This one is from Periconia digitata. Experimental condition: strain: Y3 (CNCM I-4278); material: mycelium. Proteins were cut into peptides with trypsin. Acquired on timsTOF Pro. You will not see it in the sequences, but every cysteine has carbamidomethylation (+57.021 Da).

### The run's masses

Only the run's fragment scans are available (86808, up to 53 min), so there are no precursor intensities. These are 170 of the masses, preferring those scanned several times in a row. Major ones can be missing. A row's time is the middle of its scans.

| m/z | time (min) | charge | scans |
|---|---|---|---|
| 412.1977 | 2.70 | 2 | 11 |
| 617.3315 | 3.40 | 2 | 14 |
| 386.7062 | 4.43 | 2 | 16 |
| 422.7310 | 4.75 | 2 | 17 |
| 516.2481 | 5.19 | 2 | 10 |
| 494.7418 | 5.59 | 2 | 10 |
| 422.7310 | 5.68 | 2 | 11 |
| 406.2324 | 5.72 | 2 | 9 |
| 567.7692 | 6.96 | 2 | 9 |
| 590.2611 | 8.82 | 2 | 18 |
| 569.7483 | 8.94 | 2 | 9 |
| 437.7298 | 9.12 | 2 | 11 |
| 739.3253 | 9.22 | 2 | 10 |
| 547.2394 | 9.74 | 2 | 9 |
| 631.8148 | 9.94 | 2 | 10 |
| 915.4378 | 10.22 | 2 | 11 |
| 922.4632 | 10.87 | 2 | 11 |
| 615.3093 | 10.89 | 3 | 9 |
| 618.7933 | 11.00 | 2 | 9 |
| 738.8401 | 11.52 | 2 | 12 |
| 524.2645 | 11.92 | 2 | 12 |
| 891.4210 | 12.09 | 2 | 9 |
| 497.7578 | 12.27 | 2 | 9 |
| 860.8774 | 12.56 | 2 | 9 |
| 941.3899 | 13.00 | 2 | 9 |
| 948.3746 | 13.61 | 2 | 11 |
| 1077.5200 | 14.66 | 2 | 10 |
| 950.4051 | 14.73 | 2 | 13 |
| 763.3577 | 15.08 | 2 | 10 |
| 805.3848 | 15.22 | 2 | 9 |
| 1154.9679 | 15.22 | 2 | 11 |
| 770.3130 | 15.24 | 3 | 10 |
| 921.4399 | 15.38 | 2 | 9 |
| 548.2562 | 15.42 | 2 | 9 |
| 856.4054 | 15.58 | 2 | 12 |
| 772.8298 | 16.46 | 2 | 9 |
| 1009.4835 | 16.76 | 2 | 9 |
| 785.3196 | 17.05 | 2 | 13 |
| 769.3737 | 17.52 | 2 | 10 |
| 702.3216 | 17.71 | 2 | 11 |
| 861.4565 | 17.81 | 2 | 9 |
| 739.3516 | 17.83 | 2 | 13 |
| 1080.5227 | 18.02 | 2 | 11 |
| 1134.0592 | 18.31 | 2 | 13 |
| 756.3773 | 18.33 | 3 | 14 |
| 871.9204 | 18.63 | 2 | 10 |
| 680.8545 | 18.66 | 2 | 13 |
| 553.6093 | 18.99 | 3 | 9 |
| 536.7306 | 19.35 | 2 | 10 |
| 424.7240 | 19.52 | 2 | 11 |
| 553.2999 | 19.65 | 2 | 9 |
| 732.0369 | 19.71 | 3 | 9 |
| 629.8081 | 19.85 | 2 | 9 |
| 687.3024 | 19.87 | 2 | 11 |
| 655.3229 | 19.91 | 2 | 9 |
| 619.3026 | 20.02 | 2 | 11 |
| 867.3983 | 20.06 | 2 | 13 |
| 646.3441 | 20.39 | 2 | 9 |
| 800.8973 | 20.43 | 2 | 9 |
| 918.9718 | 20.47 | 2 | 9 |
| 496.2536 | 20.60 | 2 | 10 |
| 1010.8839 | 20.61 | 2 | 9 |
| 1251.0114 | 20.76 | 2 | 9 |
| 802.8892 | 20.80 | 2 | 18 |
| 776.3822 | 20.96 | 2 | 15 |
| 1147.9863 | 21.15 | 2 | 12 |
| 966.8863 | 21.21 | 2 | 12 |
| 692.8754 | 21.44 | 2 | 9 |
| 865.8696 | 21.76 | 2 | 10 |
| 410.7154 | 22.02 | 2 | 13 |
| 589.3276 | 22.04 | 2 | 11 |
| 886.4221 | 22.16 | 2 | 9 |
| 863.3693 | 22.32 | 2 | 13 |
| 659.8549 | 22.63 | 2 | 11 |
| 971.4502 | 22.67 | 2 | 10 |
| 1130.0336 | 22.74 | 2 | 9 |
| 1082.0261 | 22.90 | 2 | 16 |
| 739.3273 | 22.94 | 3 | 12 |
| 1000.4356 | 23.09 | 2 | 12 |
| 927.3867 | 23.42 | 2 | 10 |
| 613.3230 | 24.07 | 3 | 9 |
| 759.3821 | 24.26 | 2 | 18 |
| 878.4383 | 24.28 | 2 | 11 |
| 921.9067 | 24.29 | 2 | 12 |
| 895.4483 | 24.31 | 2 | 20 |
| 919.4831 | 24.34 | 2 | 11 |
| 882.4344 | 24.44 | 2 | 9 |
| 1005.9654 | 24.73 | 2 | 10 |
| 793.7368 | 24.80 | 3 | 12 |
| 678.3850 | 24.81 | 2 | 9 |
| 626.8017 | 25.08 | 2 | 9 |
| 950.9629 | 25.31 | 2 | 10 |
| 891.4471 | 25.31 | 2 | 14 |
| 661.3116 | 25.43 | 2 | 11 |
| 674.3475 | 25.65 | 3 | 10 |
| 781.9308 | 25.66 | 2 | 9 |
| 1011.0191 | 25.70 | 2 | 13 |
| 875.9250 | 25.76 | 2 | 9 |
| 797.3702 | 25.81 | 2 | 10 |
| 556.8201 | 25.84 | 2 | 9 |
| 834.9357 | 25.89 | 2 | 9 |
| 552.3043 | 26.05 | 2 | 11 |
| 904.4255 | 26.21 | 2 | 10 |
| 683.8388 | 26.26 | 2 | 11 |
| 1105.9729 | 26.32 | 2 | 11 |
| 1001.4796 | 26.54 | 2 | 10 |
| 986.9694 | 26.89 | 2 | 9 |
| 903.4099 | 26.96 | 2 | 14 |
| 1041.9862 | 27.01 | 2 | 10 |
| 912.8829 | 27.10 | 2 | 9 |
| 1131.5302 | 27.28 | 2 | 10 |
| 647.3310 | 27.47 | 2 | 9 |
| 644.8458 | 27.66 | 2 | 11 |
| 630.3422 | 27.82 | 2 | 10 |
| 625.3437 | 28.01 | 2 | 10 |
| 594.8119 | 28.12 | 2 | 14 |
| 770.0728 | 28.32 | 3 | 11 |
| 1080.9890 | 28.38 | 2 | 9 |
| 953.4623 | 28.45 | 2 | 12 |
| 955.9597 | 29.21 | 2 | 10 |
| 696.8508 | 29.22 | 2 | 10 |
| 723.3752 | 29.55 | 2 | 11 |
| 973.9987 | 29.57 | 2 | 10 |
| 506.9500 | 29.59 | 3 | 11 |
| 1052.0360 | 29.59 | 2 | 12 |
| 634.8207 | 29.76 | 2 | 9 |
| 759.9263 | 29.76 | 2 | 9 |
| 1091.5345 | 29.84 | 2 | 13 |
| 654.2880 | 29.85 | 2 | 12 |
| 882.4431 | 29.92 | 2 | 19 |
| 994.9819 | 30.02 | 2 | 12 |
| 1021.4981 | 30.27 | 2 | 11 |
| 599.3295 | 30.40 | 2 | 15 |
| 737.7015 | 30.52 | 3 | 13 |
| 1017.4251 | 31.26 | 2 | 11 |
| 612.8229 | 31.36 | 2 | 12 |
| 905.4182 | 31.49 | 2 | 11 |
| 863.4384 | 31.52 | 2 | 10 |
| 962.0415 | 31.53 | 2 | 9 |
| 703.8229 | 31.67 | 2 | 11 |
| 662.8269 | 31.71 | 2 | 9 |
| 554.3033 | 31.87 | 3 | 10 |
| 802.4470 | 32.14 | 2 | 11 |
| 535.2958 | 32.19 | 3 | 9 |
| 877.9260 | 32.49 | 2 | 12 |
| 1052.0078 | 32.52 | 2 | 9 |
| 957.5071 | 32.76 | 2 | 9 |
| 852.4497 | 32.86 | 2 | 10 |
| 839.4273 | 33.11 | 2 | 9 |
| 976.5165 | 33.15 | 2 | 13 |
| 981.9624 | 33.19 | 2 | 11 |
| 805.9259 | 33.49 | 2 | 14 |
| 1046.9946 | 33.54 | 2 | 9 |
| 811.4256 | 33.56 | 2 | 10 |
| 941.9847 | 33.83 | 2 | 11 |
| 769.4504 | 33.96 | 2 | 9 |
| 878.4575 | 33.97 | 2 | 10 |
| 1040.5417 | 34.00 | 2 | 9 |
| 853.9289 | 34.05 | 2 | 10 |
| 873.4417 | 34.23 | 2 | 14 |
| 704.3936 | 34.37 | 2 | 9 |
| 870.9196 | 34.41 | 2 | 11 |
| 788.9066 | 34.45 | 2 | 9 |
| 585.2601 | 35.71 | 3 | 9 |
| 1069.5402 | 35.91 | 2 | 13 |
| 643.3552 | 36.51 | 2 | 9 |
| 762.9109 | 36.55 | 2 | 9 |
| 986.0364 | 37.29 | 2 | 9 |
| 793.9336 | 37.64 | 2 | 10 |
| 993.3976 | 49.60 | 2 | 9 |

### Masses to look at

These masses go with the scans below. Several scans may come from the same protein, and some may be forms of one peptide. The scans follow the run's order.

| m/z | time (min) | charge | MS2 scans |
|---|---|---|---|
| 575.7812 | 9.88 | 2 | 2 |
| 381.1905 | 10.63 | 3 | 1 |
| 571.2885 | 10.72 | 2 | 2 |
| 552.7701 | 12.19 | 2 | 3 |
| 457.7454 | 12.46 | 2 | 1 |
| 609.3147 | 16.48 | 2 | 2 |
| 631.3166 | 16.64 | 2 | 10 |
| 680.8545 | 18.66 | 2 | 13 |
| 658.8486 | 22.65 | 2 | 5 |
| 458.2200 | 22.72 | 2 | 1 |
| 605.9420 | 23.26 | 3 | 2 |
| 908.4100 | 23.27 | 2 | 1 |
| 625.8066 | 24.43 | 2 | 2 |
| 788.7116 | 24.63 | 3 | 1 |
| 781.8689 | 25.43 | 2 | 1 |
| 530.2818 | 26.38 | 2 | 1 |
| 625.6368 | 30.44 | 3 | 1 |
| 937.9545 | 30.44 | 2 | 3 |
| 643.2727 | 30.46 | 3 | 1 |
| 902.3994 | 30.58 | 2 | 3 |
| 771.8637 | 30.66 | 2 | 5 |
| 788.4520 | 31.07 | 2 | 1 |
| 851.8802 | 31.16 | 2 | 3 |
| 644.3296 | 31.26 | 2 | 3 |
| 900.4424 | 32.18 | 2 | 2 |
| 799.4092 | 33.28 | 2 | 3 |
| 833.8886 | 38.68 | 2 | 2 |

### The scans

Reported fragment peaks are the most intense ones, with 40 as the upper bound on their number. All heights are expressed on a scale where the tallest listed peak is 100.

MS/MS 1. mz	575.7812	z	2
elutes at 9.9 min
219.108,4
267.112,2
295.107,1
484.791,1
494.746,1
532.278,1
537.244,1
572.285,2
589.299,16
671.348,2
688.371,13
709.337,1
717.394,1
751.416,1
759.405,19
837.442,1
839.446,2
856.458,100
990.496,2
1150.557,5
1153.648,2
First choice: YMPAVGDNKR [99%]
Peak assignments:
219.108,4 unknown
267.112,2 a2
295.107,1 b2
484.791,1 unknown
494.746,1 unknown
532.278,1 y4
537.244,1 unknown
572.285,2 unknown
589.299,16 y5
671.348,2 y6-NH3
688.371,13 y6
709.337,1 unknown
717.394,1 unknown
751.416,1 unknown
759.405,19 y7
837.442,1 unknown
839.446,2 unknown
856.458,100 y8
990.496,2 unknown
1150.557,5 p
1153.648,2 unknown

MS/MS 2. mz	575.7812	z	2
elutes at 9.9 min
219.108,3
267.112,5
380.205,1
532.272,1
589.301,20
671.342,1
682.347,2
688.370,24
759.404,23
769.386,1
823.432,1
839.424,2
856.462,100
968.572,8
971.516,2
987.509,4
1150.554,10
Same precursor as scan 1 and at about the same time. Shared peaks include that scan's y4, y5, y6, y7 and y8.
First choice: YMPAVGDNKR [99%]
Peak assignments:
219.108,3 unknown
267.112,5 a2
380.205,1 y7++
532.272,1 y4
589.301,20 y5
671.342,1 y6-NH3
682.347,2 unknown
688.370,24 y6
759.404,23 y7
769.386,1 unknown
823.432,1 unknown
839.424,2 y8-NH3
856.462,100 y8
968.572,8 unknown
971.516,2 unknown
987.509,4 y9
1150.554,10 p

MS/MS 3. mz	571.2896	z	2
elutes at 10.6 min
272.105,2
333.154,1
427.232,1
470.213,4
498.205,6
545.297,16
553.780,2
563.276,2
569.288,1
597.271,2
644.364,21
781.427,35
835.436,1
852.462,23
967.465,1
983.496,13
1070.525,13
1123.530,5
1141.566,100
First choice: ASMAHVEQIR [99%]
Peak assignments:
272.105,2 b3-H2O
333.154,1 unknown
427.232,1 unknown
470.213,4 a5
498.205,6 b5
545.297,16 y4
553.780,2 unknown
563.276,2 unknown
569.288,1 unknown
597.271,2 b6
644.364,21 y5
781.427,35 y6
835.436,1 y7-NH3
852.462,23 y7
967.465,1 b9
983.496,13 y8
1070.525,13 y9
1123.530,5 unknown
1141.566,100 p

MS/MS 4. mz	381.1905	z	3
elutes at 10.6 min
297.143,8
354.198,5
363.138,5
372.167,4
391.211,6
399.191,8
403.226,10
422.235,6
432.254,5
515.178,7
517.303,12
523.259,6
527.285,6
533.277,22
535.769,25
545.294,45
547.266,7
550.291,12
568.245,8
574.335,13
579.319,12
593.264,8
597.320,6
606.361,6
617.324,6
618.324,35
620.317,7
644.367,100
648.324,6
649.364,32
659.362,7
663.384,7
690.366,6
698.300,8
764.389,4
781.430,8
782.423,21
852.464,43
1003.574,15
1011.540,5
The same neutral mass as scan 3, at another charge and at about the same time. Shared peaks include scan 3's y4, y5, y6 and y7.
First choice: ASMAHVEQIR [98%]
Peak assignments:
297.143,8 unknown
354.198,5 unknown
363.138,5 unknown
372.167,4 unknown
391.211,6 y6++
399.191,8 unknown
403.226,10 unknown
422.235,6 unknown
432.254,5 unknown
515.178,7 unknown
517.303,12 unknown
523.259,6 unknown
527.285,6 y4-H2O
533.277,22 unknown
535.769,25 y9++
545.294,45 y4
547.266,7 unknown
550.291,12 unknown
568.245,8 unknown
574.335,13 unknown
579.319,12 unknown
593.264,8 unknown
597.320,6 unknown
606.361,6 unknown
617.324,6 unknown
618.324,35 unknown
620.317,7 unknown
644.367,100 y5
648.324,6 unknown
649.364,32 unknown
659.362,7 unknown
663.384,7 unknown
690.366,6 unknown
698.300,8 unknown
764.389,4 y6-NH3
781.430,8 y6
782.423,21 unknown
852.464,43 y7
1003.574,15 unknown
1011.540,5 unknown

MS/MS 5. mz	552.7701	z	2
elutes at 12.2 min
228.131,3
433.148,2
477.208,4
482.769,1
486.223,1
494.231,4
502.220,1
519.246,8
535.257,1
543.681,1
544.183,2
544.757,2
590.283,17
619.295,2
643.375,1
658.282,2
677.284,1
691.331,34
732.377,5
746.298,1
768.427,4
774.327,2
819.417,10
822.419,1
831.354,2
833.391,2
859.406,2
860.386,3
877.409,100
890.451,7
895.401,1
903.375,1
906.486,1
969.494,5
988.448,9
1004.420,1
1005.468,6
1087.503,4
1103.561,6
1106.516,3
First choice: VQWTANTER [99%]
Peak assignments:
228.131,3 b2
433.148,2 unknown
477.208,4 unknown
482.769,1 unknown
486.223,1 unknown
494.231,4 y8-H2O++
502.220,1 y4-NH3
519.246,8 y4
535.257,1 unknown
543.681,1 unknown
544.183,2 unknown
544.757,2 unknown
590.283,17 y5
619.295,2 unknown
643.375,1 unknown
658.282,2 unknown
677.284,1 unknown
691.331,34 y6
732.377,5 unknown
746.298,1 unknown
768.427,4 unknown
774.327,2 unknown
819.417,10 unknown
822.419,1 unknown
831.354,2 unknown
833.391,2 unknown
859.406,2 y7-H2O
860.386,3 y7-NH3
877.409,100 y7
890.451,7 unknown
895.401,1 unknown
903.375,1 unknown
906.486,1 unknown
969.494,5 unknown
988.448,9 y8-NH3
1004.420,1 unknown
1005.468,6 y8
1087.503,4 unknown
1103.561,6 unknown
1106.516,3 unknown

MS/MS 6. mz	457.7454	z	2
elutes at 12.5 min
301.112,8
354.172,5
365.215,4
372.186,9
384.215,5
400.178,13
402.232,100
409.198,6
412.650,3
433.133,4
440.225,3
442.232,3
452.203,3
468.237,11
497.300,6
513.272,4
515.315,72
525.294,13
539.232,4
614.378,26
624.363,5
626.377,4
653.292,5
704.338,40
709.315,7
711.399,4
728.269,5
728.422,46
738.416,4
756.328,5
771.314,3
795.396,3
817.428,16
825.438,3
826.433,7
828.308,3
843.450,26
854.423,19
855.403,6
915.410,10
First choice: ADNVIPGTK [99%]
Peak assignments:
301.112,8 b3
354.172,5 unknown
365.215,4 unknown
372.186,9 a4
384.215,5 y4-H2O
400.178,13 b4
402.232,100 y4
409.198,6 unknown
412.650,3 unknown
433.133,4 unknown
440.225,3 unknown
442.232,3 unknown
452.203,3 unknown
468.237,11 unknown
497.300,6 y5-H2O
513.272,4 unknown
515.315,72 y5
525.294,13 unknown
539.232,4 unknown
614.378,26 y6
624.363,5 unknown
626.377,4 unknown
653.292,5 unknown
704.338,40 unknown
709.315,7 unknown
711.399,4 y7-NH3
728.269,5 unknown
728.422,46 y7
738.416,4 unknown
756.328,5 unknown
771.314,3 unknown
795.396,3 unknown
817.428,16 unknown
825.438,3 y8-H2O
826.433,7 y8-NH3
828.308,3 unknown
843.450,26 y8
854.423,19 unknown
855.403,6 unknown
915.410,10 unknown

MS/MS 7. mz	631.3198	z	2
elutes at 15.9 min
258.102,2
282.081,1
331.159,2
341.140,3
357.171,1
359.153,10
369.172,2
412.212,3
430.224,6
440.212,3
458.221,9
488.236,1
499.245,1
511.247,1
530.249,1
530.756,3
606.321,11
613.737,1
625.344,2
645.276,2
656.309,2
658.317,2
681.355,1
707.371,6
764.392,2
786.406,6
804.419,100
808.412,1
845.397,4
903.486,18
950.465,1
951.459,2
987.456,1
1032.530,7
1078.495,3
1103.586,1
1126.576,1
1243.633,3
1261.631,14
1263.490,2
First choice: TGAEVPTPYAQK [99%]
Peak assignments:
258.102,2 unknown
282.081,1 unknown
331.159,2 a4
341.140,3 b4-H2O
357.171,1 unknown
359.153,10 b4
369.172,2 unknown
412.212,3 unknown
430.224,6 a5
440.212,3 b5-H2O
458.221,9 b5
488.236,1 unknown
499.245,1 unknown
511.247,1 unknown
530.249,1 unknown
530.756,3 unknown
606.321,11 y5
613.737,1 unknown
625.344,2 unknown
645.276,2 unknown
656.309,2 unknown
658.317,2 PTPYAQ internal
681.355,1 unknown
707.371,6 y6
764.392,2 unknown
786.406,6 y7-H2O
804.419,100 y7
808.412,1 unknown
845.397,4 unknown
903.486,18 y8
950.465,1 unknown
951.459,2 unknown
987.456,1 unknown
1032.530,7 y9
1078.495,3 unknown
1103.586,1 unknown
1126.576,1 unknown
1243.633,3 unknown
1261.631,14 p
1263.490,2 unknown

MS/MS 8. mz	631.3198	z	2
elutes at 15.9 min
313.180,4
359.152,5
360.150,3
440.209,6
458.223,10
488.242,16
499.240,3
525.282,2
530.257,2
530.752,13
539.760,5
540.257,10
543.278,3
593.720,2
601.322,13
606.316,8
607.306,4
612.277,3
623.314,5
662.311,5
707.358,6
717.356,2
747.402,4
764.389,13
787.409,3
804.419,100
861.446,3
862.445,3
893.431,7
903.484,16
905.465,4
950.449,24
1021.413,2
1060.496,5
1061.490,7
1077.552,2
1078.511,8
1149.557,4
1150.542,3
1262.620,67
The same precursor as scan 7 and at about the same time. Recurring here: that scan's b4, b5, y5, y6, y7 and y8.
First choice: TGAEVPTPYAQK [80%]
Peak assignments:
313.180,4 unknown
359.152,5 b4
360.150,3 unknown
440.209,6 b5-H2O
458.223,10 b5
488.242,16 unknown
499.240,3 unknown
525.282,2 unknown
530.257,2 PTPYA internal
530.752,13 unknown
539.760,5 unknown
540.257,10 unknown
543.278,3 y10-H2O++
593.720,2 unknown
601.322,13 unknown
606.316,8 y5
607.306,4 unknown
612.277,3 unknown
623.314,5 unknown
662.311,5 unknown
707.358,6 y6
717.356,2 unknown
747.402,4 unknown
764.389,13 unknown
787.409,3 unknown
804.419,100 y7
861.446,3 unknown
862.445,3 unknown
893.431,7 unknown
903.484,16 y8
905.465,4 unknown
950.449,24 unknown
1021.413,2 unknown
1060.496,5 unknown
1061.490,7 unknown
1077.552,2 unknown
1078.511,8 unknown
1149.557,4 unknown
1150.542,3 unknown
1262.620,67 unknown

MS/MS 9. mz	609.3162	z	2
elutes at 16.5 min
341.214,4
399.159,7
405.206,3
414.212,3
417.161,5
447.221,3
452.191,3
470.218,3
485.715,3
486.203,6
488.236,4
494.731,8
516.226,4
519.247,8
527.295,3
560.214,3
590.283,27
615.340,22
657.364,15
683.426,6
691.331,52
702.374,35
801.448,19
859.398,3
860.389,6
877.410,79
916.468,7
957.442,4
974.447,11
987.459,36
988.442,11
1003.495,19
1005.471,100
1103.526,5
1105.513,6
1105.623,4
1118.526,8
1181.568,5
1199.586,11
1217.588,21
Compared with scan 5, this peptide measures about 113.09 Da heavier. Recurring here: scan 5's y4, y5, y6, y7 and y8. Moved by the same mass: that scan's b2 to 341.214 (b3 here).
First choice: IVQWTANTER [99%]
Peak assignments:
341.214,4 b3
399.159,7 unknown
405.206,3 y3
414.212,3 VQW internal
417.161,5 unknown
447.221,3 unknown
452.191,3 unknown
470.218,3 unknown
485.715,3 unknown
486.203,6 unknown
488.236,4 unknown
494.731,8 unknown
516.226,4 unknown
519.247,8 y4
527.295,3 b4
560.214,3 unknown
590.283,27 y5
615.340,22 unknown
657.364,15 unknown
683.426,6 unknown
691.331,52 y6
702.374,35 unknown
801.448,19 unknown
859.398,3 y7-H2O
860.389,6 y7-NH3
877.410,79 y7
916.468,7 unknown
957.442,4 unknown
974.447,11 unknown
987.459,36 y8-H2O
988.442,11 y8-NH3
1003.495,19 unknown
1005.471,100 y8
1103.526,5 unknown
1105.513,6 unknown
1105.623,4 unknown
1118.526,8 unknown
1181.568,5 unknown
1199.586,11 unknown
1217.588,21 unknown

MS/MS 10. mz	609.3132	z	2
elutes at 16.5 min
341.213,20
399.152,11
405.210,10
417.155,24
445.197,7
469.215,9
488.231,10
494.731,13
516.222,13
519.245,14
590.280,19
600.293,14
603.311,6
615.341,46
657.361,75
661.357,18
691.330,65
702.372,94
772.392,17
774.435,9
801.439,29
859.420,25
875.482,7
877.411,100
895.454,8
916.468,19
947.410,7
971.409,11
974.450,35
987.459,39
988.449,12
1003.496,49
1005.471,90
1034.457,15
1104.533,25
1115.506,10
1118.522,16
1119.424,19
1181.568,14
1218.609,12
Same precursor as scan 9 and at about the same time. The peaks in common include that scan's b3, y3, y4, y5, y6, y7 and y8.
First choice: IVQWTANTER [99%]
Peak assignments:
341.213,20 b3
399.152,11 unknown
405.210,10 y3
417.155,24 unknown
445.197,7 unknown
469.215,9 unknown
488.231,10 unknown
494.731,13 y8-NH3++
516.222,13 unknown
519.245,14 y4
590.280,19 y5
600.293,14 unknown
603.311,6 unknown
615.341,46 unknown
657.361,75 unknown
661.357,18 unknown
691.330,65 y6
702.372,94 unknown
772.392,17 unknown
774.435,9 unknown
801.439,29 unknown
859.420,25 y7-H2O
875.482,7 unknown
877.411,100 y7
895.454,8 unknown
916.468,19 unknown
947.410,7 unknown
971.409,11 unknown
974.450,35 unknown
987.459,39 y8-H2O
988.449,12 y8-NH3
1003.496,49 unknown
1005.471,90 y8
1034.457,15 unknown
1104.533,25 y9
1115.506,10 unknown
1118.522,16 unknown
1119.424,19 unknown
1181.568,14 unknown
1218.609,12 unknown

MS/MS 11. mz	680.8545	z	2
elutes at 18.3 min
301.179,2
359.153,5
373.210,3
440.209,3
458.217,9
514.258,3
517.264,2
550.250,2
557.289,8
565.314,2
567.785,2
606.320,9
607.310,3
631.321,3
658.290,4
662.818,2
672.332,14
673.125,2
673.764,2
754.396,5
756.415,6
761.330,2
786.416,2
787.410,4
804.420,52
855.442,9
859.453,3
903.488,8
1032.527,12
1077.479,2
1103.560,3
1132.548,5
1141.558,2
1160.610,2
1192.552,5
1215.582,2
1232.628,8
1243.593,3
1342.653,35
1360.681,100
Against scan 7, the neutral mass is about 99.07 Da heavier. The peaks in common include that scan's y5, y7, y8 and y9. Shifted by that mass: scan 7's b4 to 458.217 (b5 here), b5 to 557.289 (b6 here).
First choice: VTGAEVPTPYAQK [99%]
Peak assignments:
301.179,2 unknown
359.153,5 TGAE internal
373.210,3 unknown
440.209,3 b5-H2O
458.217,9 b5
514.258,3 unknown
517.264,2 unknown
550.250,2 unknown
557.289,8 b6
565.314,2 unknown
567.785,2 unknown
606.320,9 y5
607.310,3 unknown
631.321,3 y12++
658.290,4 unknown
662.818,2 unknown
672.332,14 unknown
673.125,2 unknown
673.764,2 unknown
754.396,5 unknown
756.415,6 unknown
761.330,2 unknown
786.416,2 y7-H2O
787.410,4 unknown
804.420,52 y7
855.442,9 unknown
859.453,3 unknown
903.488,8 y8
1032.527,12 y9
1077.479,2 unknown
1103.560,3 y10
1132.548,5 unknown
1141.558,2 unknown
1160.610,2 unknown
1192.552,5 unknown
1215.582,2 unknown
1232.628,8 unknown
1243.593,3 unknown
1342.653,35 unknown
1360.681,100 unknown

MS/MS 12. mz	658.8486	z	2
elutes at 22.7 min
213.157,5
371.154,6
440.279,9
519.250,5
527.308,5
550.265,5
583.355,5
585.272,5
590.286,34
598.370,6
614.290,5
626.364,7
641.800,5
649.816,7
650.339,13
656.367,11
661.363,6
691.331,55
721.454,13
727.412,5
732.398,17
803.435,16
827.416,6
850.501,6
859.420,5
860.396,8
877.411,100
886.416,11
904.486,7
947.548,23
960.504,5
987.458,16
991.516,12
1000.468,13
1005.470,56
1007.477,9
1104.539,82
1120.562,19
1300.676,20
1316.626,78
Against scan 9, this peptide measures about 99.06 Da heavier. Shared peaks include that scan's y4, y5, y6, y7 and y8. Moved by the same mass: scan 9's b3 to 440.279 (b4 here), b4 to 626.364 (b5 here).
First choice: VIVQWTANTER [99%]
Peak assignments:
213.157,5 b2
371.154,6 unknown
440.279,9 b4
519.250,5 y4
527.308,5 unknown
550.265,5 unknown
583.355,5 unknown
585.272,5 unknown
590.286,34 y5
598.370,6 a5
614.290,5 unknown
626.364,7 b5
641.800,5 unknown
649.816,7 unknown
650.339,13 p-NH3++
656.367,11 unknown
661.363,6 unknown
691.331,55 y6
721.454,13 unknown
727.412,5 b6
732.398,17 unknown
803.435,16 unknown
827.416,6 unknown
850.501,6 unknown
859.420,5 unknown
860.396,8 unknown
877.411,100 y7
886.416,11 unknown
904.486,7 unknown
947.548,23 unknown
960.504,5 unknown
987.458,16 y8-H2O
991.516,12 unknown
1000.468,13 unknown
1005.470,56 y8
1007.477,9 unknown
1104.539,82 y9
1120.562,19 unknown
1300.676,20 unknown
1316.626,78 unknown

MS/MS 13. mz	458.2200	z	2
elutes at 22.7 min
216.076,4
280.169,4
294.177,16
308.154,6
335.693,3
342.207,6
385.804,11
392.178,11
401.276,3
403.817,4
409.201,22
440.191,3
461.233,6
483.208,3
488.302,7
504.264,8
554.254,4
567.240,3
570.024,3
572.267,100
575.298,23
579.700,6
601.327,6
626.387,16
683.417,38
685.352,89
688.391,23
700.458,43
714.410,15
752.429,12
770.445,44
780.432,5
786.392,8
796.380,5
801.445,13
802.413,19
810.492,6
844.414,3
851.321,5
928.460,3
First choice: ETLYDFK [99%]
Peak assignments:
216.076,4 unknown
280.169,4 unknown
294.177,16 y2
308.154,6 unknown
335.693,3 unknown
342.207,6 unknown
385.804,11 unknown
392.178,11 y3-NH3
401.276,3 unknown
403.817,4 unknown
409.201,22 y3
440.191,3 unknown
461.233,6 unknown
483.208,3 unknown
488.302,7 unknown
504.264,8 unknown
554.254,4 y4-H2O
567.240,3 unknown
570.024,3 unknown
572.267,100 y4
575.298,23 unknown
579.700,6 unknown
601.327,6 unknown
626.387,16 unknown
683.417,38 unknown
685.352,89 y5
688.391,23 unknown
700.458,43 unknown
714.410,15 unknown
752.429,12 unknown
770.445,44 unknown
780.432,5 unknown
786.392,8 y6
796.380,5 unknown
801.445,13 unknown
802.413,19 unknown
810.492,6 unknown
844.414,3 unknown
851.321,5 unknown
928.460,3 unknown

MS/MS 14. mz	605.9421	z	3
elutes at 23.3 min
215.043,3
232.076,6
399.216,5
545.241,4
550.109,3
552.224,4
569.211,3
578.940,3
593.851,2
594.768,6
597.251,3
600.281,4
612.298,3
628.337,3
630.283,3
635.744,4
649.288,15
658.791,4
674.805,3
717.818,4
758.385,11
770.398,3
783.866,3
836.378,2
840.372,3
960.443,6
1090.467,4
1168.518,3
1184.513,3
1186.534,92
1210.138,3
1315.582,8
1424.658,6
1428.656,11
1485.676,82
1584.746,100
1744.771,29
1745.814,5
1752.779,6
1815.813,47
First choice: ACVGLEPESDMTLEHK [99%]
Peak assignments:
215.043,3 unknown
232.076,6 b2
399.216,5 unknown
545.241,4 y9++
550.109,3 unknown
552.224,4 unknown
569.211,3 unknown
578.940,3 unknown
593.851,2 unknown
594.768,6 unknown
597.251,3 unknown
600.281,4 p-NH3+++
612.298,3 unknown
628.337,3 unknown
630.283,3 b6
635.744,4 unknown
649.288,15 y11-H2O++
658.791,4 unknown
674.805,3 unknown
717.818,4 unknown
758.385,11 y6
770.398,3 unknown
783.866,3 y14-H2O++
836.378,2 unknown
840.372,3 unknown
960.443,6 y8
1090.467,4 unknown
1168.518,3 y10-H2O
1184.513,3 unknown
1186.534,92 y10
1210.138,3 unknown
1315.582,8 y11
1424.658,6 unknown
1428.656,11 y12
1485.676,82 y13
1584.746,100 y14
1744.771,29 y15
1745.814,5 unknown
1752.779,6 unknown
1815.813,47 p

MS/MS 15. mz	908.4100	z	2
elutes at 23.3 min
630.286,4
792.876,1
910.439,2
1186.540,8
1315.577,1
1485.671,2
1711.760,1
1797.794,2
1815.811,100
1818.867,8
The same neutral mass as scan 14, in a different charge state and at about the same time. Recurring here: that scan's b6, y10, y11 and y13.
First choice: ACVGLEPESDMTLEHK [90%]
Peak assignments:
630.286,4 b6
792.876,1 y14++
910.439,2 unknown
1186.540,8 y10
1315.577,1 y11
1485.671,2 y13
1711.760,1 unknown
1797.794,2 unknown
1815.811,100 p
1818.867,8 unknown

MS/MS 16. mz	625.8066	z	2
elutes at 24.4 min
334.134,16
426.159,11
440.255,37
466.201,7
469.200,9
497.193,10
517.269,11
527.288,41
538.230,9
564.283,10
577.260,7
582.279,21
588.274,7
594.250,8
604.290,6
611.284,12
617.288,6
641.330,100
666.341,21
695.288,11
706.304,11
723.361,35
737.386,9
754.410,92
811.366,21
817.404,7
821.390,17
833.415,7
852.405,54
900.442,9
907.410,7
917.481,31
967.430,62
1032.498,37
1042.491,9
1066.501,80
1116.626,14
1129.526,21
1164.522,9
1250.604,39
First choice: AFDYLNSPPAR [99%]
Peak assignments:
334.134,16 b3
426.159,11 FDY internal
440.255,37 y4
466.201,7 unknown
469.200,9 a4
497.193,10 b4
517.269,11 unknown
527.288,41 y5
538.230,9 unknown
564.283,10 unknown
577.260,7 unknown
582.279,21 unknown
588.274,7 unknown
594.250,8 unknown
604.290,6 unknown
611.284,12 unknown
617.288,6 p-NH3++
641.330,100 y6
666.341,21 unknown
695.288,11 unknown
706.304,11 b6-H2O
723.361,35 unknown
737.386,9 y7-NH3
754.410,92 y7
811.366,21 b7
817.404,7 unknown
821.390,17 unknown
833.415,7 unknown
852.405,54 unknown
900.442,9 y8-NH3
907.410,7 unknown
917.481,31 y8
967.430,62 unknown
1032.498,37 y9
1042.491,9 unknown
1066.501,80 unknown
1116.626,14 unknown
1129.526,21 unknown
1164.522,9 unknown
1250.604,39 p

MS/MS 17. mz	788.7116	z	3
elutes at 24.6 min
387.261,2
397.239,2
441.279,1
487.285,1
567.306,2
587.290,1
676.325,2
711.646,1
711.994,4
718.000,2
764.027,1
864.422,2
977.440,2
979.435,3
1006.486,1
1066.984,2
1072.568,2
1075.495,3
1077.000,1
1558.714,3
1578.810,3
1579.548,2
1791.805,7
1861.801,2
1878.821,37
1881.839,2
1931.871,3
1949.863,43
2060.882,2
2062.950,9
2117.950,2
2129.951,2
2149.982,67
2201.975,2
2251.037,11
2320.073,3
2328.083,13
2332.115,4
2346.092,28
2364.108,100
First choice: LTSIASYNHLGNNDGMNLSSQK [90%]
Peak assignments:
387.261,2 unknown
397.239,2 b4-H2O
441.279,1 unknown
487.285,1 unknown
567.306,2 unknown
587.290,1 unknown
676.325,2 unknown
711.646,1 unknown
711.994,4 unknown
718.000,2 unknown
764.027,1 unknown
864.422,2 y8
977.440,2 unknown
979.435,3 y9
1006.486,1 unknown
1066.984,2 y20-NH3++
1072.568,2 unknown
1075.495,3 y20++
1077.000,1 unknown
1558.714,3 unknown
1578.810,3 unknown
1579.548,2 unknown
1791.805,7 y16
1861.801,2 y17-NH3
1878.821,37 y17
1881.839,2 unknown
1931.871,3 y18-H2O
1949.863,43 y18
2060.882,2 unknown
2062.950,9 y19
2117.950,2 unknown
2129.951,2 unknown
2149.982,67 y20
2201.975,2 unknown
2251.037,11 y21
2320.073,3 unknown
2328.083,13 unknown
2332.115,4 unknown
2346.092,28 unknown
2364.108,100 p

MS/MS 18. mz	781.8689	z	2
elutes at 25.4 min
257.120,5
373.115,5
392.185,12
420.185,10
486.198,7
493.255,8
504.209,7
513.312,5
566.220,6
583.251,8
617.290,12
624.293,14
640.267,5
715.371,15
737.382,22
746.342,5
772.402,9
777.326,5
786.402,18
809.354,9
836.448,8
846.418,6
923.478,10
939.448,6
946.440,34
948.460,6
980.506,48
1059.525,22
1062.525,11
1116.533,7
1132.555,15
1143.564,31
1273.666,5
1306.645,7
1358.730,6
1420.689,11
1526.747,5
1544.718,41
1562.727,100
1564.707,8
First choice: AANYYGSVIMGSTTK [99%]
Peak assignments:
257.120,5 b3
373.115,5 unknown
392.185,12 unknown
420.185,10 b4
486.198,7 unknown
493.255,8 y5
504.209,7 unknown
513.312,5 unknown
566.220,6 b5-NH3
583.251,8 b5
617.290,12 unknown
624.293,14 y6
640.267,5 b6
715.371,15 unknown
737.382,22 y7
746.342,5 y14++
772.402,9 unknown
777.326,5 unknown
786.402,18 unknown
809.354,9 b8-NH3
836.448,8 y8
846.418,6 unknown
923.478,10 y9
939.448,6 b9
946.440,34 unknown
948.460,6 unknown
980.506,48 y10
1059.525,22 unknown
1062.525,11 unknown
1116.533,7 unknown
1132.555,15 unknown
1143.564,31 y11
1273.666,5 unknown
1306.645,7 y12
1358.730,6 unknown
1420.689,11 y13
1526.747,5 unknown
1544.718,41 unknown
1562.727,100 unknown
1564.707,8 unknown
Apparently also in the isolation window: CETILCAGAVDTPR, charge 2, m/z 781.86; its peaks: b4 504.209, b5 617.290, y7 715.371, b6 777.326, y8 786.402, y9 946.440

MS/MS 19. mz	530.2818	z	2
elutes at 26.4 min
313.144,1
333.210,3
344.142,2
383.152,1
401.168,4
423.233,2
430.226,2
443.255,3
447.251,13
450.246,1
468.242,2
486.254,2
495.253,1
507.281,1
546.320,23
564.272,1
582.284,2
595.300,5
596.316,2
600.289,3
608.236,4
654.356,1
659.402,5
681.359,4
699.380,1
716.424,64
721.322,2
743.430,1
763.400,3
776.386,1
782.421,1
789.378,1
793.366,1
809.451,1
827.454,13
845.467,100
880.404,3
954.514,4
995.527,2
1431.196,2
First choice: DVEGIVNSVK [99%]
Peak assignments:
313.144,1 unknown
333.210,3 y3
344.142,2 b3
383.152,1 b4-H2O
401.168,4 unknown
423.233,2 y8++
430.226,2 y4-NH3
443.255,3 unknown
447.251,13 y4
450.246,1 unknown
468.242,2 unknown
486.254,2 unknown
495.253,1 unknown
507.281,1 unknown
546.320,23 y5
564.272,1 unknown
582.284,2 unknown
595.300,5 b6-H2O
596.316,2 unknown
600.289,3 unknown
608.236,4 unknown
654.356,1 unknown
659.402,5 y6
681.359,4 unknown
699.380,1 unknown
716.424,64 y7
721.322,2 unknown
743.430,1 unknown
763.400,3 unknown
776.386,1 unknown
782.421,1 unknown
789.378,1 unknown
793.366,1 unknown
809.451,1 unknown
827.454,13 y8-H2O
845.467,100 y8
880.404,3 unknown
954.514,4 unknown
995.527,2 unknown
1431.196,2 unknown

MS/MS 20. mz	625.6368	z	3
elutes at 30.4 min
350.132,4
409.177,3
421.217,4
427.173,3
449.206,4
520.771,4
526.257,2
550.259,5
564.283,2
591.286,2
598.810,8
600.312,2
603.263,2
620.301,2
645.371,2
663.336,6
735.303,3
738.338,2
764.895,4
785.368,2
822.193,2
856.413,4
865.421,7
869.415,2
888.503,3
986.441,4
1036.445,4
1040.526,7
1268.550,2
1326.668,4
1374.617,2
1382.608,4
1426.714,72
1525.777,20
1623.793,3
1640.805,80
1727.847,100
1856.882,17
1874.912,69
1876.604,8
First choice: FSDVTEGVHDTAENLLK [90%]
Peak assignments:
350.132,4 b3
409.177,3 unknown
421.217,4 unknown
427.173,3 unknown
449.206,4 b4
520.771,4 y9++
526.257,2 unknown
550.259,5 b5
564.283,2 unknown
591.286,2 unknown
598.810,8 y11++
600.312,2 unknown
603.263,2 unknown
620.301,2 unknown
645.371,2 unknown
663.336,6 y12++
735.303,3 unknown
738.338,2 unknown
764.895,4 unknown
785.368,2 unknown
822.193,2 unknown
856.413,4 unknown
865.421,7 unknown
869.415,2 unknown
888.503,3 unknown
986.441,4 unknown
1036.445,4 unknown
1040.526,7 y9
1268.550,2 unknown
1326.668,4 unknown
1374.617,2 unknown
1382.608,4 unknown
1426.714,72 y13
1525.777,20 y14
1623.793,3 y15-NH3
1640.805,80 y15
1727.847,100 y16
1856.882,17 unknown
1874.912,69 p
1876.604,8 unknown

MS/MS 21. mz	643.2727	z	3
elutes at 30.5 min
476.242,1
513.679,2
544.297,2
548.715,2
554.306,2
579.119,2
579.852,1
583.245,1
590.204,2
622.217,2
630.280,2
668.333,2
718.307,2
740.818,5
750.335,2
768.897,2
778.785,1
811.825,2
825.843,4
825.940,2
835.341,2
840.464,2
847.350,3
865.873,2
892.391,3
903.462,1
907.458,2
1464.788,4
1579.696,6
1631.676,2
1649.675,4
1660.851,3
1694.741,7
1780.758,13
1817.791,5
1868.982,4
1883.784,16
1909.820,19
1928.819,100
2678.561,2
First choice: FSDVTEGVHDTAENLLK and an iron(III) ion in place of three protons (+52.911 Da), position not fixed by the fragments [35%]
Peak assignments:
476.242,1 unknown
513.679,2 unknown
544.297,2 unknown
548.715,2 unknown
554.306,2 unknown
579.119,2 unknown
579.852,1 unknown
583.245,1 unknown
590.204,2 unknown
622.217,2 unknown
630.280,2 unknown
668.333,2 unknown
718.307,2 unknown
740.818,5 unknown
750.335,2 unknown
768.897,2 unknown
778.785,1 unknown
811.825,2 unknown
825.843,4 unknown
825.940,2 unknown
835.341,2 unknown
840.464,2 unknown
847.350,3 y15++
865.873,2 unknown
892.391,3 unknown
903.462,1 y8
907.458,2 unknown
1464.788,4 unknown
1579.696,6 unknown
1631.676,2 unknown
1649.675,4 unknown
1660.851,3 unknown
1694.741,7 unknown
1780.758,13 y16
1817.791,5 unknown
1868.982,4 unknown
1883.784,16 unknown
1909.820,19 unknown
1928.819,100 unknown
2678.561,2 unknown

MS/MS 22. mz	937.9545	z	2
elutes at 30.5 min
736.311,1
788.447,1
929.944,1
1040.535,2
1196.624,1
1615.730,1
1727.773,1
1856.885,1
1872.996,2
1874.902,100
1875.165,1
First choice: FSDVTEGVHDTAENLLK [90%]
Peak assignments:
736.311,1 b7
788.447,1 y7
929.944,1 unknown
1040.535,2 y9
1196.624,1 y11
1615.730,1 b15
1727.773,1 unknown
1856.885,1 unknown
1872.996,2 unknown
1874.902,100 p
1875.165,1 unknown

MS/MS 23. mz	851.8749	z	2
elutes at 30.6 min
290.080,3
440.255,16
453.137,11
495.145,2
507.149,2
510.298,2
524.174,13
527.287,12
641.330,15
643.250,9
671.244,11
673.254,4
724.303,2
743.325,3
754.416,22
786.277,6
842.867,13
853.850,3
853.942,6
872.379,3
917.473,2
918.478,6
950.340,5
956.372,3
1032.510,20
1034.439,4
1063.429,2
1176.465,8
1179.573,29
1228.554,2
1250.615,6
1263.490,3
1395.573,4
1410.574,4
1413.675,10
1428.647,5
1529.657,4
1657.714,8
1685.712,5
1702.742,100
Against scan 16, this peptide measures about 452.14 Da heavier. Shared peaks include scan 16's y4, y5, y6, y7, y8 and y9. Moved by the same mass: that scan's b3 to 786.277 (b6 here), b7 to 1263.490 (b10 here).
First choice: CEYAFDYLNSPPAR [99%]
Peak assignments:
290.080,3 b2
440.255,16 y4
453.137,11 b3
495.145,2 unknown
507.149,2 unknown
510.298,2 unknown
524.174,13 b4
527.287,12 y5
641.330,15 y6
643.250,9 a5
671.244,11 b5
673.254,4 unknown
724.303,2 unknown
743.325,3 unknown
754.416,22 y7
786.277,6 b6
842.867,13 p-H2O++
853.850,3 unknown
853.942,6 unknown
872.379,3 unknown
917.473,2 y8
918.478,6 unknown
950.340,5 unknown
956.372,3 unknown
1032.510,20 y9
1034.439,4 unknown
1063.429,2 unknown
1176.465,8 b9
1179.573,29 y10
1228.554,2 unknown
1250.615,6 y11
1263.490,3 b10
1395.573,4 unknown
1410.574,4 unknown
1413.675,10 y12
1428.647,5 unknown
1529.657,4 unknown
1657.714,8 unknown
1685.712,5 unknown
1702.742,100 p

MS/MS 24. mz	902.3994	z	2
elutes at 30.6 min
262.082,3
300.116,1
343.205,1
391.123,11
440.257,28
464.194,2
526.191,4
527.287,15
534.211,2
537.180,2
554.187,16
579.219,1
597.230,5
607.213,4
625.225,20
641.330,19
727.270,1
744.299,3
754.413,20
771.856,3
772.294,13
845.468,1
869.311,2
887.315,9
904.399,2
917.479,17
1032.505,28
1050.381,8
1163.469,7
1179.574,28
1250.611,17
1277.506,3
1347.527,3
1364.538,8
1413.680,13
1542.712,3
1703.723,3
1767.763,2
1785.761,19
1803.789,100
Against scan 23, the neutral mass is about 101.05 Da heavier. Recurring here: that scan's y5, y6, y7, y8, y9, y10, y11 and y12. Moved by the same mass: that scan's b2 to 391.123 (b3 here), b3 to 554.187 (b4 here), b4 to 625.225 (b5 here), b5 to 772.294 (b6 here), b6 to 887.315 (b7 here).
First choice: TCEYAFDYLNSPPAR [99%]
Peak assignments:
262.082,3 b2
300.116,1 unknown
343.205,1 y3
391.123,11 b3
440.257,28 y4
464.194,2 unknown
526.191,4 a4
527.287,15 y5
534.211,2 unknown
537.180,2 unknown
554.187,16 b4
579.219,1 unknown
597.230,5 a5
607.213,4 b5-H2O
625.225,20 b5
641.330,19 y6
727.270,1 unknown
744.299,3 a6
754.413,20 y7
771.856,3 y13++
772.294,13 b6
845.468,1 unknown
869.311,2 b7-H2O
887.315,9 b7
904.399,2 unknown
917.479,17 y8
1032.505,28 y9
1050.381,8 b8
1163.469,7 b9
1179.574,28 y10
1250.611,17 y11
1277.506,3 b10
1347.527,3 b11-NH3
1364.538,8 b11
1413.680,13 y12
1542.712,3 y13
1703.723,3 unknown
1767.763,2 unknown
1785.761,19 unknown
1803.789,100 p

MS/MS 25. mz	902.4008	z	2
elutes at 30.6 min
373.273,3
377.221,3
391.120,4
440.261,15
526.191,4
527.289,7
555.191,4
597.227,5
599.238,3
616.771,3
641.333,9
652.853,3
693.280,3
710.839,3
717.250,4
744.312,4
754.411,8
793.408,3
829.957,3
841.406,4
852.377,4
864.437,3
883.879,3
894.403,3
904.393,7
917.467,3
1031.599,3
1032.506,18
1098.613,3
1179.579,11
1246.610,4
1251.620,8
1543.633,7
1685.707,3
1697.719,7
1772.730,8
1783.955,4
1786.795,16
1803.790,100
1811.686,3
Same precursor as scan 24 and at about the same time. Shared peaks include that scan's b3, y4, y5, y6, y7, y8, y9 and y10.
First choice: TCEYAFDYLNSPPAR [99%]
Peak assignments:
373.273,3 unknown
377.221,3 unknown
391.120,4 b3
440.261,15 y4
526.191,4 unknown
527.289,7 y5
555.191,4 unknown
597.227,5 unknown
599.238,3 unknown
616.771,3 unknown
641.333,9 y6
652.853,3 unknown
693.280,3 unknown
710.839,3 unknown
717.250,4 unknown
744.312,4 unknown
754.411,8 y7
793.408,3 unknown
829.957,3 unknown
841.406,4 unknown
852.377,4 unknown
864.437,3 unknown
883.879,3 unknown
894.403,3 unknown
904.393,7 unknown
917.467,3 y8
1031.599,3 unknown
1032.506,18 y9
1098.613,3 unknown
1179.579,11 y10
1246.610,4 unknown
1251.620,8 unknown
1543.633,7 unknown
1685.707,3 y14-NH3
1697.719,7 unknown
1772.730,8 unknown
1783.955,4 unknown
1786.795,16 unknown
1803.790,100 p
1811.686,3 unknown

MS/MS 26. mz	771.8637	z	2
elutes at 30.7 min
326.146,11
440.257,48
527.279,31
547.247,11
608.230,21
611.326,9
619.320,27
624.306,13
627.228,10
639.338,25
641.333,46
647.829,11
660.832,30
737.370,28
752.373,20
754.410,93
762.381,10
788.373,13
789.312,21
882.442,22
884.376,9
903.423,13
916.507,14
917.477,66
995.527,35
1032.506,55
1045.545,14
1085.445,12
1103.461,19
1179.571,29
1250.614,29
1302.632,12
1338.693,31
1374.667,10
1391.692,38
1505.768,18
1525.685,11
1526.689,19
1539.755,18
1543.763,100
Compared with scan 23, the neutral mass is about 160.02 Da lighter. The peaks in common include that scan's y4, y6, y7, y8, y9, y10 and y11. Moved by the same mass: that scan's b10 to 1103.461 (b9 here).
First choice: EYAFDYLNSPPAR [99%]
Peak assignments:
326.146,11 unknown
440.257,48 y4
527.279,31 unknown
547.247,11 unknown
608.230,21 b5-H2O
611.326,9 unknown
619.320,27 unknown
624.306,13 y6-NH3
627.228,10 unknown
639.338,25 unknown
641.333,46 y6
647.829,11 unknown
660.832,30 unknown
737.370,28 unknown
752.373,20 unknown
754.410,93 y7
762.381,10 unknown
788.373,13 unknown
789.312,21 b6
882.442,22 unknown
884.376,9 b7-H2O
903.423,13 unknown
916.507,14 unknown
917.477,66 y8
995.527,35 unknown
1032.506,55 y9
1045.545,14 unknown
1085.445,12 b9-H2O
1103.461,19 b9
1179.571,29 y10
1250.614,29 y11
1302.632,12 unknown
1338.693,31 unknown
1374.667,10 unknown
1391.692,38 unknown
1505.768,18 unknown
1525.685,11 unknown
1526.689,19 unknown
1539.755,18 unknown
1543.763,100 unknown

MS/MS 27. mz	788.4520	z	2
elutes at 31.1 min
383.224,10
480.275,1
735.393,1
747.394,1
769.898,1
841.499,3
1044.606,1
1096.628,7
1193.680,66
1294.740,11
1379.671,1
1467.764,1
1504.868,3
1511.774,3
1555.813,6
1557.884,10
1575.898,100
First choice: APLTPPGTPVINSLAK [90%]
Peak assignments:
383.224,10 b4
480.275,1 b5
735.393,1 b8
747.394,1 unknown
769.898,1 unknown
841.499,3 y8
1044.606,1 b11
1096.628,7 y11
1193.680,66 y12
1294.740,11 y13
1379.671,1 unknown
1467.764,1 unknown
1504.868,3 y15
1511.774,3 unknown
1555.813,6 unknown
1557.884,10 unknown
1575.898,100 p

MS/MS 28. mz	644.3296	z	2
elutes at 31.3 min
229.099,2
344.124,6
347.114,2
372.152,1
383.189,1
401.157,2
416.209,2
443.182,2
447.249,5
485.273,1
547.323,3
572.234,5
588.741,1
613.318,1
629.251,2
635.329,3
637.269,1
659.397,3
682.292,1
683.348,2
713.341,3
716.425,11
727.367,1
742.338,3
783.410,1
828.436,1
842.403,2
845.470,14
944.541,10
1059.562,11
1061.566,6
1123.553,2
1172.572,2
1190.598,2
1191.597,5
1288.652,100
Relative to scan 19, the neutral mass is about 228.10 Da heavier. Shared peaks include that scan's y4, y6, y7 and y8. Moved by the same mass: that scan's b3 to 572.234 (b5 here).
First choice: PMDVEGIVNSVK [99%]
Peak assignments:
229.099,2 b2
344.124,6 b3
347.114,2 unknown
372.152,1 unknown
383.189,1 unknown
401.157,2 unknown
416.209,2 unknown
443.182,2 unknown
447.249,5 y4
485.273,1 unknown
547.323,3 unknown
572.234,5 b5
588.741,1 unknown
613.318,1 unknown
629.251,2 b6
635.329,3 p-H2O++
637.269,1 unknown
659.397,3 y6
682.292,1 unknown
683.348,2 unknown
713.341,3 unknown
716.425,11 y7
727.367,1 unknown
742.338,3 b7
783.410,1 unknown
828.436,1 y8-NH3
842.403,2 unknown
845.470,14 y8
944.541,10 y9
1059.562,11 y10
1061.566,6 unknown
1123.553,2 unknown
1172.572,2 y11-H2O
1190.598,2 y11
1191.597,5 unknown
1288.652,100 unknown

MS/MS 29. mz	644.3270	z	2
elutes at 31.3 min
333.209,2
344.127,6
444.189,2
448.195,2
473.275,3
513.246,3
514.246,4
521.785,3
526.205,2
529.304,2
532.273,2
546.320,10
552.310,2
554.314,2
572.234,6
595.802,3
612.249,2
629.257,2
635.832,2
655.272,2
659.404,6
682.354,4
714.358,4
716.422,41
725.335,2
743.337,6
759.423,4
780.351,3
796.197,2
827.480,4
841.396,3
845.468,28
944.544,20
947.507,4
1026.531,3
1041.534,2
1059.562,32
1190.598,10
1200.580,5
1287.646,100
The same precursor as scan 28 and at about the same time. The peaks in common include scan 28's b5, b6, y6, y7, y8, y9, y10 and y11.
First choice: PMDVEGIVNSVK [99%]
Peak assignments:
333.209,2 y3
344.127,6 b3
444.189,2 unknown
448.195,2 unknown
473.275,3 unknown
513.246,3 unknown
514.246,4 unknown
521.785,3 unknown
526.205,2 unknown
529.304,2 unknown
532.273,2 unknown
546.320,10 y5
552.310,2 unknown
554.314,2 unknown
572.234,6 b5
595.802,3 y11++
612.249,2 unknown
629.257,2 b6
635.832,2 unknown
655.272,2 unknown
659.404,6 y6
682.354,4 unknown
714.358,4 unknown
716.422,41 y7
725.335,2 unknown
743.337,6 unknown
759.423,4 unknown
780.351,3 unknown
796.197,2 unknown
827.480,4 unknown
841.396,3 b8
845.468,28 y8
944.544,20 y9
947.507,4 unknown
1026.531,3 unknown
1041.534,2 y10-H2O
1059.562,32 y10
1190.598,10 y11
1200.580,5 unknown
1287.646,100 p

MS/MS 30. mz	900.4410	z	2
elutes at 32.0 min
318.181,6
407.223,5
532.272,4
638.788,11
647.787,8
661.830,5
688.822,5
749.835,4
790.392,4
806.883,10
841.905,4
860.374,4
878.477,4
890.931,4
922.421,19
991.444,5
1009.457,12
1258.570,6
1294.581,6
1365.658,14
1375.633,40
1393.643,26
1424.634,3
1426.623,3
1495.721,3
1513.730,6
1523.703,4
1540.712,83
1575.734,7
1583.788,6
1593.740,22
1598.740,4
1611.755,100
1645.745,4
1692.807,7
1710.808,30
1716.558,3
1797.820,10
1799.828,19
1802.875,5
First choice: AIEGGHEEVSPSTVFAVA [90%]
Peak assignments:
318.181,6 VFA internal
407.223,5 y4
532.272,4 PSTVF internal
638.788,11 b13-H2O++
647.787,8 b13++
661.830,5 unknown
688.822,5 unknown
749.835,4 unknown
790.392,4 unknown
806.883,10 unknown
841.905,4 unknown
860.374,4 unknown
878.477,4 y9
890.931,4 unknown
922.421,19 b9
991.444,5 b10-H2O
1009.457,12 b10
1258.570,6 unknown
1294.581,6 b13
1365.658,14 a14
1375.633,40 b14-H2O
1393.643,26 b14
1424.634,3 unknown
1426.623,3 unknown
1495.721,3 unknown
1513.730,6 unknown
1523.703,4 unknown
1540.712,83 b15
1575.734,7 unknown
1583.788,6 unknown
1593.740,22 b16-H2O
1598.740,4 unknown
1611.755,100 b16
1645.745,4 unknown
1692.807,7 b17-H2O
1710.808,30 b17
1716.558,3 unknown
1797.820,10 unknown
1799.828,19 unknown
1802.875,5 unknown

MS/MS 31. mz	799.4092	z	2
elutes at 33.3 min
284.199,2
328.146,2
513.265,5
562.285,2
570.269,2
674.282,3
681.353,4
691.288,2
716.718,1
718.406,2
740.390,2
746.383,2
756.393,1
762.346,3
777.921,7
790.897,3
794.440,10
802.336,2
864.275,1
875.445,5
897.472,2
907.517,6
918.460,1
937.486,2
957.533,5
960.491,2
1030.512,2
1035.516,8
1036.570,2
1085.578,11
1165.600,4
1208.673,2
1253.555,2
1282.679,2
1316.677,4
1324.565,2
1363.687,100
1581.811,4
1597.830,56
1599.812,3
First choice: SFPTEELITQYAAK [90%]
Peak assignments:
284.199,2 unknown
328.146,2 PTE internal
513.265,5 unknown
562.285,2 unknown
570.269,2 PTEEL internal
674.282,3 unknown
681.353,4 y6
691.288,2 b6
716.718,1 unknown
718.406,2 unknown
740.390,2 unknown
746.383,2 unknown
756.393,1 unknown
762.346,3 unknown
777.921,7 unknown
790.897,3 p-NH3++
794.440,10 y7
802.336,2 unknown
864.275,1 unknown
875.445,5 unknown
897.472,2 unknown
907.517,6 y8
918.460,1 unknown
937.486,2 unknown
957.533,5 unknown
960.491,2 unknown
1030.512,2 unknown
1035.516,8 unknown
1036.570,2 y9
1085.578,11 unknown
1165.600,4 y10
1208.673,2 unknown
1253.555,2 unknown
1282.679,2 unknown
1316.677,4 unknown
1324.565,2 unknown
1363.687,100 y12
1581.811,4 unknown
1597.830,56 unknown
1599.812,3 unknown

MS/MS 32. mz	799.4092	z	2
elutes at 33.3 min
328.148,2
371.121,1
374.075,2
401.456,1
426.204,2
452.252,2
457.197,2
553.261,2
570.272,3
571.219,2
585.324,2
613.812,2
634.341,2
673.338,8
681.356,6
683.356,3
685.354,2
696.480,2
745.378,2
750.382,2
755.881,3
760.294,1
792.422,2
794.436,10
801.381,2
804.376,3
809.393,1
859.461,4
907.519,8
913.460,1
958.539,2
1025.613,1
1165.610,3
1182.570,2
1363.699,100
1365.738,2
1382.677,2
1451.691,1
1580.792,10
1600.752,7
Same precursor as scan 31 and at about the same time. The peaks in common include that scan's y6, y7, y8, y10 and y12.
First choice: SFPTEELITQYAAK [99%]
Peak assignments:
328.148,2 PTE internal
371.121,1 unknown
374.075,2 unknown
401.456,1 unknown
426.204,2 unknown
452.252,2 y4
457.197,2 unknown
553.261,2 unknown
570.272,3 PTEEL internal
571.219,2 unknown
585.324,2 unknown
613.812,2 unknown
634.341,2 unknown
673.338,8 y12-H2O++
681.356,6 y6
683.356,3 PTEELI internal
685.354,2 unknown
696.480,2 unknown
745.378,2 unknown
750.382,2 unknown
755.881,3 y13++
760.294,1 unknown
792.422,2 unknown
794.436,10 y7
801.381,2 unknown
804.376,3 b7
809.393,1 unknown
859.461,4 unknown
907.519,8 y8
913.460,1 unknown
958.539,2 unknown
1025.613,1 unknown
1165.610,3 y10
1182.570,2 unknown
1363.699,100 y12
1365.738,2 unknown
1382.677,2 unknown
1451.691,1 b13
1580.792,10 unknown
1600.752,7 unknown

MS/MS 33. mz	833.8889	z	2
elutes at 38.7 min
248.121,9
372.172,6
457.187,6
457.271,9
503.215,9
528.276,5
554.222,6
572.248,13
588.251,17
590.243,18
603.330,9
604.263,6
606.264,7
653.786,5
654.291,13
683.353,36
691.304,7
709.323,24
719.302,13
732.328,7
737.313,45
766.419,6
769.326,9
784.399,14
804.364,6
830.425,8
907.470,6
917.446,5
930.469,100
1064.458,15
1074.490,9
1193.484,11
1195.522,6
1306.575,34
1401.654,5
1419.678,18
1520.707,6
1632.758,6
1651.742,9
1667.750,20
First choice: LEEMSFPTEELITQ [99%]
Peak assignments:
248.121,9 y2
372.172,6 b3
457.187,6 PTEE internal
457.271,9 y4-NH3
503.215,9 b4
528.276,5 unknown
554.222,6 unknown
572.248,13 unknown
588.251,17 unknown
590.243,18 b5
603.330,9 y5
604.263,6 unknown
606.264,7 unknown
653.786,5 unknown
654.291,13 unknown
683.353,36 PTEELI internal
691.304,7 unknown
709.323,24 unknown
719.302,13 b6-H2O
732.328,7 unknown
737.313,45 b6
766.419,6 unknown
769.326,9 unknown
784.399,14 unknown
804.364,6 unknown
830.425,8 unknown
907.470,6 unknown
917.446,5 unknown
930.469,100 y8
1064.458,15 b9
1074.490,9 unknown
1193.484,11 b10
1195.522,6 unknown
1306.575,34 b11
1401.654,5 b12-H2O
1419.678,18 b12
1520.707,6 b13
1632.758,6 unknown
1651.742,9 unknown
1667.750,20 unknown

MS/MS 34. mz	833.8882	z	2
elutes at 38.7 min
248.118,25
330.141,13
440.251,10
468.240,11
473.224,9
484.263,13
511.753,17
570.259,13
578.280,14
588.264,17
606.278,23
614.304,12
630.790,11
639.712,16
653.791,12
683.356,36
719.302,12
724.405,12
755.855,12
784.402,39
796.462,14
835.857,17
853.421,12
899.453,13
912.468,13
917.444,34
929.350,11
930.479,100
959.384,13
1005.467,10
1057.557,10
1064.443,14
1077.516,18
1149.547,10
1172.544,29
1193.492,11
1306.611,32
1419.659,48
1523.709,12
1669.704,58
Same precursor as scan 33 and at about the same time. Shared peaks include scan 33's b9, b10, b12, y2 and y8.
First choice: LEEMSFPTEELITQ [90%]
Peak assignments:
248.118,25 y2
330.141,13 unknown
440.251,10 unknown
468.240,11 unknown
473.224,9 unknown
484.263,13 unknown
511.753,17 unknown
570.259,13 unknown
578.280,14 unknown
588.264,17 unknown
606.278,23 unknown
614.304,12 unknown
630.790,11 unknown
639.712,16 unknown
653.791,12 unknown
683.356,36 PTEELI internal
719.302,12 b6-H2O
724.405,12 unknown
755.855,12 unknown
784.402,39 unknown
796.462,14 unknown
835.857,17 unknown
853.421,12 unknown
899.453,13 unknown
912.468,13 y8-H2O
917.444,34 unknown
929.350,11 unknown
930.479,100 y8
959.384,13 unknown
1005.467,10 unknown
1057.557,10 unknown
1064.443,14 b9
1077.516,18 y9
1149.547,10 unknown
1172.544,29 unknown
1193.492,11 b10
1306.611,32 b11
1419.659,48 b12
1523.709,12 unknown
1669.704,58 unknown

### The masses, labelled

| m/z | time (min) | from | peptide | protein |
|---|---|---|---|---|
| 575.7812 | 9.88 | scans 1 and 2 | YMPAVGDNKR | inositol-3-phosphate synthase (A0A9W4USD0) |
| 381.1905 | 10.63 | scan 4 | ASMAHVEQIR | inositol-3-phosphate synthase (A0A9W4USD0) |
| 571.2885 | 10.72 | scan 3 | ASMAHVEQIR | inositol-3-phosphate synthase (A0A9W4USD0) |
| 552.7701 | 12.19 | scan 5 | VQWTANTER | inositol-3-phosphate synthase (A0A9W4USD0) |
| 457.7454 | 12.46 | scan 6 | ADNVIPGTK | inositol-3-phosphate synthase (A0A9W4USD0) |
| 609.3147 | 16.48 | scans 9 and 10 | IVQWTANTER | inositol-3-phosphate synthase (A0A9W4USD0) |
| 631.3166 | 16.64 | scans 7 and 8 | TGAEVPTPYAQK | Pyruvate dehydrogenase E1 component subunit beta (A0A9W4XQC4) |
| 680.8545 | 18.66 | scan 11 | VTGAEVPTPYAQK | Pyruvate dehydrogenase E1 component subunit beta (A0A9W4XQC4) |
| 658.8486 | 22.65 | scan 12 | VIVQWTANTER | inositol-3-phosphate synthase (A0A9W4USD0) |
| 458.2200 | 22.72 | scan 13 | ETLYDFK | inositol-3-phosphate synthase (A0A9W4USD0) |
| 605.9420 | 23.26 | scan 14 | ACVGLEPESDMTLEHK | inositol-3-phosphate synthase (A0A9W4USD0) |
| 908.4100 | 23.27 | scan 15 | ACVGLEPESDMTLEHK | inositol-3-phosphate synthase (A0A9W4USD0) |
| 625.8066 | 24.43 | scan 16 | AFDYLNSPPAR | Pyruvate dehydrogenase E1 component subunit beta (A0A9W4XQC4) |
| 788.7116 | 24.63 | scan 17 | LTSIASYNHLGNNDGMNLSSQK | inositol-3-phosphate synthase (A0A9W4USD0) |
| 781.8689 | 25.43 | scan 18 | AANYYGSVIMGSTTK | inositol-3-phosphate synthase (A0A9W4USD0) |
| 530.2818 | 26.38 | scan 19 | DVEGIVNSVK | Pyruvate dehydrogenase E1 component subunit beta (A0A9W4XQC4) |
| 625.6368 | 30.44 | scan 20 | FSDVTEGVHDTAENLLK | inositol-3-phosphate synthase (A0A9W4USD0) |
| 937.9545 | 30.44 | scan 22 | FSDVTEGVHDTAENLLK | inositol-3-phosphate synthase (A0A9W4USD0) |
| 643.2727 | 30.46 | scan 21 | FSDVTEGVHDTAENLLK with an iron(III) ion in place of three protons (+52.911 Da); the site is not settled (only a guess) | inositol-3-phosphate synthase (A0A9W4USD0), if the peptide is right |
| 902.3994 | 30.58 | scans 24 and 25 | TCEYAFDYLNSPPAR | Pyruvate dehydrogenase E1 component subunit beta (A0A9W4XQC4) |
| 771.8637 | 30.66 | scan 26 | EYAFDYLNSPPAR | Pyruvate dehydrogenase E1 component subunit beta (A0A9W4XQC4) |
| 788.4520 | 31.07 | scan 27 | APLTPPGTPVINSLAK | inositol-3-phosphate synthase (A0A9W4USD0) |
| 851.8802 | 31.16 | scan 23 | CEYAFDYLNSPPAR | Pyruvate dehydrogenase E1 component subunit beta (A0A9W4XQC4) |
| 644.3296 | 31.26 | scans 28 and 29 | PMDVEGIVNSVK | Pyruvate dehydrogenase E1 component subunit beta (A0A9W4XQC4) |
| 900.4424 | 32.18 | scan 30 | AIEGGHEEVSPSTVFAVA | inositol-3-phosphate synthase (A0A9W4USD0) |
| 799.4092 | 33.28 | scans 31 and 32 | SFPTEELITQYAAK | Pyruvate dehydrogenase E1 component subunit beta (A0A9W4XQC4) |
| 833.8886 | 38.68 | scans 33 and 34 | LEEMSFPTEELITQ | Pyruvate dehydrogenase E1 component subunit beta (A0A9W4XQC4) |

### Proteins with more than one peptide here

- Scans 1, 2, 3, 4, 5, 6, 9, 10, 12, 13, 14, 15, 17, 18, 20, 22, 27 and 30: 13 peptides of inositol-3-phosphate synthase (PDIGIT_LOCUS14147, A0A9W4USD0). These scans cover residues 66-72, 116-130, 214-232, 247-292, 351-372, 410-419, 495-510 and 521-536 of its 538 residues. Scan 21 may belong here too.
- Scans 7, 11, 16, 19, 23, 24, 25, 26, 28, 29, 31, 32, 33 and 34: 10 peptides of Pyruvate dehydrogenase E1 component subunit beta (PDIGIT_LOCUS13560, A0A9W4XQC4). These scans cover residues 291-302 and 327-372 of its 376 residues. Scan 8 may belong here too.